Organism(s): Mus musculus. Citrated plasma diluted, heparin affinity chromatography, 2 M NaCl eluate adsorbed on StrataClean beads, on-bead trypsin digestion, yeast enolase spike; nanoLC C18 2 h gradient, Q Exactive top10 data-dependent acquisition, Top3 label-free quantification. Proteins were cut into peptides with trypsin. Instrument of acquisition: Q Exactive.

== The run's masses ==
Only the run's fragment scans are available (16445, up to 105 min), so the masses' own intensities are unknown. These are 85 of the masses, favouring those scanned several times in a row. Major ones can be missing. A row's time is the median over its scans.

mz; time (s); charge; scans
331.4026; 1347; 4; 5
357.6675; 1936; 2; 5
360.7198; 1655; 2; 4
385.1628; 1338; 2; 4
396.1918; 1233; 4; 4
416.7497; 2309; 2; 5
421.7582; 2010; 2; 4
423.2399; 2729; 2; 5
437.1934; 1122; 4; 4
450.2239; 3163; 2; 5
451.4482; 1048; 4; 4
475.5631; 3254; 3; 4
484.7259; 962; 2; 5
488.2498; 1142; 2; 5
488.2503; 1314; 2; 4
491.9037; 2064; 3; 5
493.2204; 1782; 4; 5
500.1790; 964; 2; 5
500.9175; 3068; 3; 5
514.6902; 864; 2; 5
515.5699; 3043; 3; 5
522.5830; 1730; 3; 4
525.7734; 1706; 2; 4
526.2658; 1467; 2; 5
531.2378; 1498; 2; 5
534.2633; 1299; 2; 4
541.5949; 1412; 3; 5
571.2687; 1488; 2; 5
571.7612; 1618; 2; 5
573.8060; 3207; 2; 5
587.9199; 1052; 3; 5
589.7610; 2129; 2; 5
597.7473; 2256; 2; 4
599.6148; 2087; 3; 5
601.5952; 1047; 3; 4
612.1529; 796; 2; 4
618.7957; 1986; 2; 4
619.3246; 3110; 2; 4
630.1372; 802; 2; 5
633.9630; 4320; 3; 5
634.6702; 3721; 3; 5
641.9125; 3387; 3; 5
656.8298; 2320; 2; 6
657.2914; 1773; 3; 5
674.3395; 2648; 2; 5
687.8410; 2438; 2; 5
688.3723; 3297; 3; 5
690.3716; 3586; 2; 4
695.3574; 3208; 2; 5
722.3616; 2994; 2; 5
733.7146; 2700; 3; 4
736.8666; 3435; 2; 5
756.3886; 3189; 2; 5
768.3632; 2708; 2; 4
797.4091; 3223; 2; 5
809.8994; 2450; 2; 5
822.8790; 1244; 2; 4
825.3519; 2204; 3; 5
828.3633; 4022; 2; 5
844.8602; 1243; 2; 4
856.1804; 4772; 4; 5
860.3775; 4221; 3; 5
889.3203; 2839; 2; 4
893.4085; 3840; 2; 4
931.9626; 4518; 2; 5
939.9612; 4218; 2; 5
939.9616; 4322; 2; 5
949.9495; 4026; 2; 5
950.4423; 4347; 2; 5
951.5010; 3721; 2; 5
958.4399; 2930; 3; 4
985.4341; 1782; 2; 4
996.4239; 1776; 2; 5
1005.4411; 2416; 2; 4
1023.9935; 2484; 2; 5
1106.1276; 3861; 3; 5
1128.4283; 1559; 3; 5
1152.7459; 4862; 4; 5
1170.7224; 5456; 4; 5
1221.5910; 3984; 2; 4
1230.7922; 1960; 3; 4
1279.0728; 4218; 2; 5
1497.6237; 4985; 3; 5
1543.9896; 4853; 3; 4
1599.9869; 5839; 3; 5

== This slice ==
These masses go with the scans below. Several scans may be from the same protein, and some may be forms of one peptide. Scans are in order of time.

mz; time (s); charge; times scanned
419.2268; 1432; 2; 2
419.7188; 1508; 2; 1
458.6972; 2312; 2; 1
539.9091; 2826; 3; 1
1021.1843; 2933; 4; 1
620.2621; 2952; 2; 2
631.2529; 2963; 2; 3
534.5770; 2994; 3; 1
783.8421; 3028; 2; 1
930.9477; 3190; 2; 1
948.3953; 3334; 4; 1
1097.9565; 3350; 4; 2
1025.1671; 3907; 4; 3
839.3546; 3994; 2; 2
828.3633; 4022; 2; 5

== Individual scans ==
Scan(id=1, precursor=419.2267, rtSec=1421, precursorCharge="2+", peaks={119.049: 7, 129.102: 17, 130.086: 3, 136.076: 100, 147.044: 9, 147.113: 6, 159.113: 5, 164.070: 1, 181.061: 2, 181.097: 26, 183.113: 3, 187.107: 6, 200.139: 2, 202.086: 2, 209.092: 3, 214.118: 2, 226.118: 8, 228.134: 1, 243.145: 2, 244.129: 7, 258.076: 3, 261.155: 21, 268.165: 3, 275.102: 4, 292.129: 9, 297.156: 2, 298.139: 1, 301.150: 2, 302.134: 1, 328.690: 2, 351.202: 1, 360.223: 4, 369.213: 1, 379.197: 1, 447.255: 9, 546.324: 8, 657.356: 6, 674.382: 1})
Suggested sequence: YQVSVNK
Match probability: 99%
Runners-up: none found
From: Fibrinogen beta chain (Fgb, Q8K0E8)
Marked peaks: 147.11 [y1+ +K], 261.16 [y2+ +N], 360.22 [y3+ +V], 447.26 [y4+ +S], 546.32 [y5+ +V], 674.38 [y6+ +Q], 292.13 [b2+ +YQ], 129.10 [y1-H2O+], 130.09 [y1-NH3+], 243.15 [y2-H2O+], 244.13 [y2-NH3+], 657.36 [y6-NH3+], 328.69 [y6-H2O++], 275.10 [b2-NH3+], 159.11 [VS-CO internal], 187.11 [VS internal], 200.14 [QV-CO internal], 214.12 [VN internal], 228.13 [QV internal], 301.15 [SVN internal], 136.08 [imm. Y]

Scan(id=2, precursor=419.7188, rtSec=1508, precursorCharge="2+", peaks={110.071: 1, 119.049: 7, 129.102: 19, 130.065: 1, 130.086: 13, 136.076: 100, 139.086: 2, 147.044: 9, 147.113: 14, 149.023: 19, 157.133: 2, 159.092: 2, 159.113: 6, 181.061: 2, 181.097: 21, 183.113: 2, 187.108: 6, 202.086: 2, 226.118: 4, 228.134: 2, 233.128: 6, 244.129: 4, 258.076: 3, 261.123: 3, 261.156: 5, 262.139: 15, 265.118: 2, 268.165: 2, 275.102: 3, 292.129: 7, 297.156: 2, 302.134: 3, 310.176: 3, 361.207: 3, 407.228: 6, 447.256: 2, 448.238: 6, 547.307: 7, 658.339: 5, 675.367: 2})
Compared with scan 1, this peptide measures about 0.98 Da heavier. The peaks in common include that scan's b2+ and y1+. Moved by the same mass: that scan's y2+ to 262.14, y3+ to 361.21, y4+ to 448.24, y5+ to 547.31, y6+ to 675.37.
Suggested sequence: YQVSVN[Deamidated]K
Match probability: 98%
Runners-up: none found
From: Fibrinogen beta chain (Fgb, Q8K0E8)
Marked peaks: 147.11 [y1+ +K], 262.14 [y2+ +N[Deamidated]], 361.21 [y3+ +V], 448.24 [y4+ +S], 547.31 [y5+ +V], 675.37 [y6+ +Q], 292.13 [b2+ +YQ], 129.10 [y1-H2O+], 130.09 [y1-NH3+], 244.13 [y2-H2O+], 658.34 [y6-NH3+], 275.10 [b2-NH3+], 159.11 [VS-CO internal], 187.11 [VS internal], 228.13 [QV internal], 302.13 [SVN[Deamidated] internal], 136.08 [imm. Y]

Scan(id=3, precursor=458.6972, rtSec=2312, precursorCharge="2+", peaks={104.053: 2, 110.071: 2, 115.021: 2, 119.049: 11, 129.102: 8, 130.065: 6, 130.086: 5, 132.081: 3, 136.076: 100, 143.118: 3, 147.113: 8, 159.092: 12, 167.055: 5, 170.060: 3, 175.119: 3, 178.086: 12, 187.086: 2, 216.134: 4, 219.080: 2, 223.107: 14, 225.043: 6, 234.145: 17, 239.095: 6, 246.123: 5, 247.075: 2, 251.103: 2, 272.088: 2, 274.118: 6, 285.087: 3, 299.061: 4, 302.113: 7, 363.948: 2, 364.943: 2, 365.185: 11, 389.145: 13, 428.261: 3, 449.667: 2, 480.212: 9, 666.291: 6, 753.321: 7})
Suggested sequence: YSWDMSK
Match probability: 99%
Runners-up: none found
From: Fibrinogen beta chain (Fgb, Q8K0E8)
Marked peaks: 147.11 [y1+ +K], 234.15 [y2+ +S], 365.19 [y3+ +M], 480.21 [y4+ +D], 666.29 [y5+ +W], 753.32 [y6+ +S], 251.10 [b2+ +YS], 129.10 [y1-H2O+], 130.09 [y1-NH3+], 216.13 [y2-H2O+], 223.11 [a2+], 219.08 [MS internal], 246.12 [SW-CO internal], 247.08 [DM internal], 274.12 [SW internal], 302.11 [WD internal], 389.15 [SWD internal], 104.05 [imm. M], 136.08 [imm. Y], 159.09 [imm. W]

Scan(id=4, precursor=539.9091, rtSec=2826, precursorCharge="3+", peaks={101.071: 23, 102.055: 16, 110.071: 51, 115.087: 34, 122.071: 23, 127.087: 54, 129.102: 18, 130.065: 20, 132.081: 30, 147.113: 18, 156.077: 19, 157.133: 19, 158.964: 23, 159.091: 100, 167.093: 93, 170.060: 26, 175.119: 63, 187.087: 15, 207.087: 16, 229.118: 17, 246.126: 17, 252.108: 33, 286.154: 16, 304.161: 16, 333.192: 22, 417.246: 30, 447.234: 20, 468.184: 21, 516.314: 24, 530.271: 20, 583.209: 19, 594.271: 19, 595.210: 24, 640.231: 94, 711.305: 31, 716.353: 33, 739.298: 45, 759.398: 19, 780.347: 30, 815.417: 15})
Suggested sequence: [Carbamidomethyl]-HGTDDGVVWM[Oxidation]NWK
Match probability: 45%
Runners-up: H[Carbamidomethyl]GTDDGVVWM[Oxidation]NWK (25%); anything else (30%)
From: Fibrinogen beta chain (Fgb, Q8K0E8), if the peptide is right
Marked peaks (top candidate): 147.11 [y1+ +K], 333.19 [y2+ +W], 447.23 [y3+ +N], 594.27 [y4+ +M[Oxidation]], 780.35 [y5+ +W], 252.11 [b2+ +[Carbamidomethyl]-HG], 468.18 [b4+ +TD], 583.21 [b5+ +D], 640.23 [b6+ +G], 739.30 [b7+ +V], 129.10 [y1-H2O+], 530.27 [y4-CH4SO+], 716.35 [y5-CH4SO+], 815.42 [y6-CH4SO+], 167.09 [a1+], 711.31 [a7+], 286.15 [VW internal], 110.07 [imm. H], 159.09 [imm. W]

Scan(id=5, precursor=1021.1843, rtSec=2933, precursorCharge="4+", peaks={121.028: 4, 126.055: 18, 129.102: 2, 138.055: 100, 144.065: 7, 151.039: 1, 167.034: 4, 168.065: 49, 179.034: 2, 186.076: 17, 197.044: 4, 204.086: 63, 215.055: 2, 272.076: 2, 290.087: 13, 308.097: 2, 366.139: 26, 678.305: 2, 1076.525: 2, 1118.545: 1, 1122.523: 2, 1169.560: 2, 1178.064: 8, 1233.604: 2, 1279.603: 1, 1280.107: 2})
Suggested sequence: not identified

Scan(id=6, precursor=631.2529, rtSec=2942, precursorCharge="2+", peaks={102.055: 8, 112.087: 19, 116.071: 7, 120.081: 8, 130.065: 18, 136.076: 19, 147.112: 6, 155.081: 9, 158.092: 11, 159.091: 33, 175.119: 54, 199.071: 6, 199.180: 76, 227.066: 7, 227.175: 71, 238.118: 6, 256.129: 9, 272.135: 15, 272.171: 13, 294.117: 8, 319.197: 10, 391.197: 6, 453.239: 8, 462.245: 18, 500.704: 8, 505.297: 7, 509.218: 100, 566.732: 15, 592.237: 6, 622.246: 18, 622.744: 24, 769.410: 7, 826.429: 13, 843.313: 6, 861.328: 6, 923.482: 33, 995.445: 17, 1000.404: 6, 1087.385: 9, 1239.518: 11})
Suggested sequence: no reliable match

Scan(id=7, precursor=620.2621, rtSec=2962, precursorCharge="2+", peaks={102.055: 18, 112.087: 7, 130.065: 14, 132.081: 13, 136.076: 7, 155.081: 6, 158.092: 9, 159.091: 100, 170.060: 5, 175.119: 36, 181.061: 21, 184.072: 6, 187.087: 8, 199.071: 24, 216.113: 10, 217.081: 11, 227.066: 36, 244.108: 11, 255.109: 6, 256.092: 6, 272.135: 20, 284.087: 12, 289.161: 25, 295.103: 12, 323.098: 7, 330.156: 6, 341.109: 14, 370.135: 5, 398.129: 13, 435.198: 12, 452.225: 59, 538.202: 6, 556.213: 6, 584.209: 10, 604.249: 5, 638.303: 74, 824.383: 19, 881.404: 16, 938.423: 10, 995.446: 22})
Suggested sequence: EDGGGWWYNR
Match probability: 99%
Runners-up: none found
From: Fibrinogen beta chain (Fgb, Q8K0E8)
Marked peaks: 175.12 [y1+ +R], 289.16 [y2+ +N], 452.23 [y3+ +Y], 638.30 [y4+ +W], 824.38 [y5+ +W], 881.40 [y6+ +G], 938.42 [y7+ +G], 995.45 [y8+ +G], 158.09 [y1-NH3+], 272.14 [y2-NH3+], 435.20 [y3-NH3+], 227.07 [b2-H2O+], 284.09 [b3-H2O+], 341.11 [b4-H2O+], 398.13 [b5-H2O+], 584.21 [b6-H2O+], 102.06 [a1+], 217.08 [a2+], 216.11 [GW-CO internal], 244.11 [GW internal], 112.09 [imm. R-NH3], 136.08 [imm. Y], 159.09 [imm. W]

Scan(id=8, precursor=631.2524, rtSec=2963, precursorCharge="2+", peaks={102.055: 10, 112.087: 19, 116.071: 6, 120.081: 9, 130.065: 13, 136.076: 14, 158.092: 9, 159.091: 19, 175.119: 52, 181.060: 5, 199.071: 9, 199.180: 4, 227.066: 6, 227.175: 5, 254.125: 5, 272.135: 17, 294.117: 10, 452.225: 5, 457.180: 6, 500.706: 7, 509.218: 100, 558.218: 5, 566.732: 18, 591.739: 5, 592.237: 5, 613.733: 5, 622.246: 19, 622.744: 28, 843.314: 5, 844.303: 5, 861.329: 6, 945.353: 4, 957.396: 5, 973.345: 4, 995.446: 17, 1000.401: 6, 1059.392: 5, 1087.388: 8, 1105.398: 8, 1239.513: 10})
Suggested sequence: EDGGGWWYNR + a sodium ion in place of a proton (+21.982 Da) (site open)
Match probability: 40%
Runners-up: anything else (60%)
From: Fibrinogen beta chain (Fgb, Q8K0E8), if the peptide is right
Marked peaks: 175.12 [y1+ +R], 452.23 [y3+ +YN], 995.45 [y8+], 973.35 [b8+], 1087.39 [b9+ +N], 158.09 [y1-NH3+], 272.14 [y2-NH3+], 945.35 [a8+], 1059.39 [a9+], 622.25 [parent-H2O++], 622.74 [parent-NH3++], 112.09 [imm. R-NH3], 136.08 [imm. Y], 159.09 [imm. W]

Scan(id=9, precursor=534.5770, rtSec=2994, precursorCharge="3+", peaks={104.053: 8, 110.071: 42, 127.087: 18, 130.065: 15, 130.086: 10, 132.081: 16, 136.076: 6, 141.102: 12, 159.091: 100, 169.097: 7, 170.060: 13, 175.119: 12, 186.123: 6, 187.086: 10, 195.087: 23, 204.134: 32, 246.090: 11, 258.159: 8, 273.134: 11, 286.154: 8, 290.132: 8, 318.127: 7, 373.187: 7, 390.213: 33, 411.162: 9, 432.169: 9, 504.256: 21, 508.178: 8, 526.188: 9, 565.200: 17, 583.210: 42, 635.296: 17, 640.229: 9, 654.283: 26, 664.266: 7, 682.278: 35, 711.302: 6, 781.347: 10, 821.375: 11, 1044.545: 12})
Suggested sequence: none found

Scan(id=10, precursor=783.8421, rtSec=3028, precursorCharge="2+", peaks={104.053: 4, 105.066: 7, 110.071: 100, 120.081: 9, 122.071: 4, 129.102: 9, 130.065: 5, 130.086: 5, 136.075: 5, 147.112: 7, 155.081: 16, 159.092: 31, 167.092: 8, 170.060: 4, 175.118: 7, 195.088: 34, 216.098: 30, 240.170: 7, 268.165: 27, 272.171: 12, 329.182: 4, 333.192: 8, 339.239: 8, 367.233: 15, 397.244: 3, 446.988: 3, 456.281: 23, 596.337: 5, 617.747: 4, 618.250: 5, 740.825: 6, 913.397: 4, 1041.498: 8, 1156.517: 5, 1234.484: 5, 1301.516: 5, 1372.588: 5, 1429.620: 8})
Suggested sequence: HGTDDGVVWMNWK, carrying a sodium ion in place of a proton (+21.982 Da) at an undetermined site
Match probability: 40%
Runners-up: anything else (60%)
From: Fibrinogen beta chain (Fgb, Q8K0E8), if the peptide is right
Marked peaks: 147.11 [y1+ +K], 333.19 [y2+ +W], 1156.52 [y9+], 1372.59 [y11+ +TD], 1429.62 [y12+ +G], 195.09 [b2+ +HG], 1234.48 [b11+], 617.75 [b11++], 129.10 [y1-H2O+], 130.09 [y1-NH3+], 167.09 [a2+], 618.25 [WMNW internal], 104.05 [imm. M], 110.07 [imm. H], 159.09 [imm. W]

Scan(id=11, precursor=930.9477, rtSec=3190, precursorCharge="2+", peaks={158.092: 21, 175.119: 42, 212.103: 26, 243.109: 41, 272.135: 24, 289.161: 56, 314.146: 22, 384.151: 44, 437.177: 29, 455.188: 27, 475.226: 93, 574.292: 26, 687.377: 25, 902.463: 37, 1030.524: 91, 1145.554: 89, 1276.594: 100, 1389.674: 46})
Suggested sequence: GTAGNALMDGASQLVGENR
Match probability: 99%
Runners-up: none found
From: Fibrinogen beta chain (Fgb, Q8K0E8)
Marked peaks: 175.12 [y1+ +R], 289.16 [y2+ +N], 475.23 [y4+ +GE], 574.29 [y5+ +V], 687.38 [y6+ +L], 902.46 [y8+ +SQ], 1030.52 [y10+ +GA], 1145.55 [y11+ +D], 1276.59 [y12+ +M], 1389.67 [y13+ +L], 158.09 [y1-NH3+], 272.14 [y2-NH3+], 212.10 [b3-H2O+], 384.15 [b5-NH3+], 455.19 [b6-NH3+], 243.11 [AGN internal], 314.15 [AGNA internal]

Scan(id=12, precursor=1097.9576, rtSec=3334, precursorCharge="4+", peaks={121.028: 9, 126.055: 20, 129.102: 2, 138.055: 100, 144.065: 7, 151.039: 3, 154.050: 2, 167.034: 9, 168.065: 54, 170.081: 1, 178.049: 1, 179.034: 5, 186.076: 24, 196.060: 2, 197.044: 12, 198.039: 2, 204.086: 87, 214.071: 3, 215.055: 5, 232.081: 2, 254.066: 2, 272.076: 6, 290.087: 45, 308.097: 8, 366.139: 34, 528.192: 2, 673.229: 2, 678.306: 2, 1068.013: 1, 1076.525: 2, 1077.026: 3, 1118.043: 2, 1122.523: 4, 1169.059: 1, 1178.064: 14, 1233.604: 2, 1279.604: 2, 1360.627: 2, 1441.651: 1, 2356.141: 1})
Suggested sequence: unknown

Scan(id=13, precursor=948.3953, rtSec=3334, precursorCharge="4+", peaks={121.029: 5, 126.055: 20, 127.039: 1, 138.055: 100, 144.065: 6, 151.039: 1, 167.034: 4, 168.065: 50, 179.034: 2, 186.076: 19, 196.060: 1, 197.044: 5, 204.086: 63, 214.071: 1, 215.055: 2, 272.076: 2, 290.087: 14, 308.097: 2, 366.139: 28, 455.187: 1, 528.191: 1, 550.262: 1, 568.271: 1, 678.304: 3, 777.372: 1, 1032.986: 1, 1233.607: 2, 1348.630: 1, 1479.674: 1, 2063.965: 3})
Suggested sequence: no reliable match

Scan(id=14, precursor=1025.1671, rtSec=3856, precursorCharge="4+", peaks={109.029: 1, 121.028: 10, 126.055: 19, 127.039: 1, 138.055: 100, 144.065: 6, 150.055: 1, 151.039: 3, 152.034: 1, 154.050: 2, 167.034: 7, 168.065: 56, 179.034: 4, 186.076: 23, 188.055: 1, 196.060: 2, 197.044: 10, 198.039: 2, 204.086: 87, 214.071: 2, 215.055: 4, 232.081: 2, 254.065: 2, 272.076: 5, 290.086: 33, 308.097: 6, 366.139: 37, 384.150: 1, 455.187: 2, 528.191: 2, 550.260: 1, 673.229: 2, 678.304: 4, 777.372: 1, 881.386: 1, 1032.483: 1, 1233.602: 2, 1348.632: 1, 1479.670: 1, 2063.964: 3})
Suggested sequence: no reliable match

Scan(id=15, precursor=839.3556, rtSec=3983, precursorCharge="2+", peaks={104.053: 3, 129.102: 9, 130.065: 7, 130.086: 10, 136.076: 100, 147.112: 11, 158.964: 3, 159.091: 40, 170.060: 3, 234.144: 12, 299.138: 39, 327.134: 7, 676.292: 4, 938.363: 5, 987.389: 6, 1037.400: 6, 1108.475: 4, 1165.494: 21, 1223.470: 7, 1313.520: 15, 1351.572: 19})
Suggested sequence: YYWGGLYSWDMSK with a sodium ion in place of a proton (+21.982 Da) (unlocalised)
Match probability: 90%
Runners-up: none found
From: Fibrinogen beta chain (Fgb, Q8K0E8)
Marked peaks: 147.11 [y1+ +K], 234.14 [y2+ +S], 938.36 [y7+], 1108.48 [y9+ +GL], 1165.49 [y10+ +G], 1351.57 [y11+ +W], 676.29 [y11++], 327.13 [b2+ +YY], 1313.52 [b10+], 129.10 [y1-H2O+], 130.09 [y1-NH3+], 299.14 [a2+], 104.05 [imm. M], 136.08 [imm. Y], 159.09 [imm. W]

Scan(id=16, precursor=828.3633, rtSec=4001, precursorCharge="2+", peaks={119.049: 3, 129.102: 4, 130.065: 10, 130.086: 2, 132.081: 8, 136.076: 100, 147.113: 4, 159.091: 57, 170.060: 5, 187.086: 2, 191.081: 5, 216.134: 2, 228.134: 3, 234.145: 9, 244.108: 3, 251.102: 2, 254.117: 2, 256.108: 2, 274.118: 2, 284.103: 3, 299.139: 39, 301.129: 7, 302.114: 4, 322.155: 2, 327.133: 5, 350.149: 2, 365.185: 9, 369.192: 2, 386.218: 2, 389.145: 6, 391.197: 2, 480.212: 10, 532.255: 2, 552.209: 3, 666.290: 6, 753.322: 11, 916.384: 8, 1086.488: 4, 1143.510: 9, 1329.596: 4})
Against scan 15, this peptide measures about 21.98 Da lighter. Recurring here: scan 15's b2+, y1+ and y2+. Moved by the same mass: scan 15's y7+ to 916.38, y9+ to 1086.49, y10+ to 1143.51, y11+ to 1329.60.
Suggested sequence: YYWGGLYSWDMSK
Match probability: 99%
Runners-up: none found
From: Fibrinogen beta chain (Fgb, Q8K0E8)
Marked peaks: 147.11 [y1+ +K], 234.15 [y2+ +S], 365.19 [y3+ +M], 480.21 [y4+ +D], 666.29 [y5+ +W], 753.32 [y6+ +S], 916.38 [y7+ +Y], 1086.49 [y9+ +GL], 1143.51 [y10+ +G], 1329.60 [y11+ +W], 327.13 [b2+ +YY], 129.10 [y1-H2O+], 130.09 [y1-NH3+], 216.13 [y2-H2O+], 299.14 [a2+], 228.13 [GGL internal], 244.11 [WG internal], 251.10 [YS internal], 256.11 [SW-H2O internal], 274.12 [SW internal], 301.13 [WGG internal], 302.11 [WD internal], 322.16 [YW-CO internal], 350.15 [YW internal], 389.15 [SWD internal], 391.20 [GGLY internal], 552.21 [YSWD internal], 136.08 [imm. Y], 159.09 [imm. W]

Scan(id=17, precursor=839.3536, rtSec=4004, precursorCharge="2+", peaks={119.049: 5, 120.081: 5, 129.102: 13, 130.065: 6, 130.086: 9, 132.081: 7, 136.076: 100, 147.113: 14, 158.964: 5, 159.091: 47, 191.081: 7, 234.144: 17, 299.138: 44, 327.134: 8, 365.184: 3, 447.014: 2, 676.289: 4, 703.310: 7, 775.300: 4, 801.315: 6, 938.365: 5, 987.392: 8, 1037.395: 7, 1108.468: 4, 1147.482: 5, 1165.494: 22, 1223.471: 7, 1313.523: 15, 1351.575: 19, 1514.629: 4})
The same precursor as scan 15 and at about the same time. Shared peaks include that scan's b10+, y1+, y2+, y7+, y9+, y10+, y11+ and y11++.
Suggested sequence: YYWGGLYSWDMSK with a sodium ion in place of a proton (+21.982 Da); the site is not settled
Match probability: 90%
Runners-up: none found
From: Fibrinogen beta chain (Fgb, Q8K0E8)
Marked peaks: 147.11 [y1+ +K], 234.14 [y2+ +S], 365.18 [y3+ +M], 775.30 [y6+ +SWD[Cation:Na]], 938.37 [y7+ +Y], 1108.47 [y9+ +GL], 1165.49 [y10+ +G], 1351.58 [y11+ +W], 676.29 [y11++], 1514.63 [y12+ +Y], 327.13 [b2+ +YY], 1313.52 [b10+], 129.10 [y1-H2O+], 130.09 [y1-NH3+], 1147.48 [y10-H2O+], 299.14 [a2+], 136.08 [imm. Y], 159.09 [imm. W]

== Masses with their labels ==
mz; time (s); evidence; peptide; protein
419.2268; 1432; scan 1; YQVSVNK; Fgb
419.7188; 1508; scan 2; YQVSVN[Deamidated]K; Fgb
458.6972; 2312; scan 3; YSWDMSK; Fgb
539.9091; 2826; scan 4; [Carbamidomethyl]-HGTDDGVVWM[Oxidation]NWK (only a guess); Fgb, if the peptide is right
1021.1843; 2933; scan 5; unknown; -
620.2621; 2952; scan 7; EDGGGWWYNR; Fgb
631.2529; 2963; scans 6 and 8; EDGGGWWYNR plus a sodium ion in place of a proton (+21.982 Da), site not determined (only a guess); Fgb, if the peptide is right
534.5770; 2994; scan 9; unknown; -
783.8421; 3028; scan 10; HGTDDGVVWMNWK and a sodium ion in place of a proton (+21.982 Da), position not fixed by the fragments (only a guess); Fgb, if the peptide is right
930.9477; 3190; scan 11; GTAGNALMDGASQLVGENR; Fgb
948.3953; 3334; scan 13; unknown; -
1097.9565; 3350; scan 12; unknown; -
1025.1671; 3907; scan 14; unknown; -
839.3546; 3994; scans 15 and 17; YYWGGLYSWDMSK and a sodium ion in place of a proton (+21.982 Da), position not fixed by the fragments; Fgb
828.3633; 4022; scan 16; YYWGGLYSWDMSK; Fgb

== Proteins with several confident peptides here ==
- Scans 1, 2, 3, 7, 11, 15, 16 and 17: 5 peptides of Fibrinogen beta chain (Fgb, Q8K0E8). These scans cover residues 358-364, 367-385, 417-426 and 436-448 of its 481 residues. Scans 4, 8 and 10 may belong here too.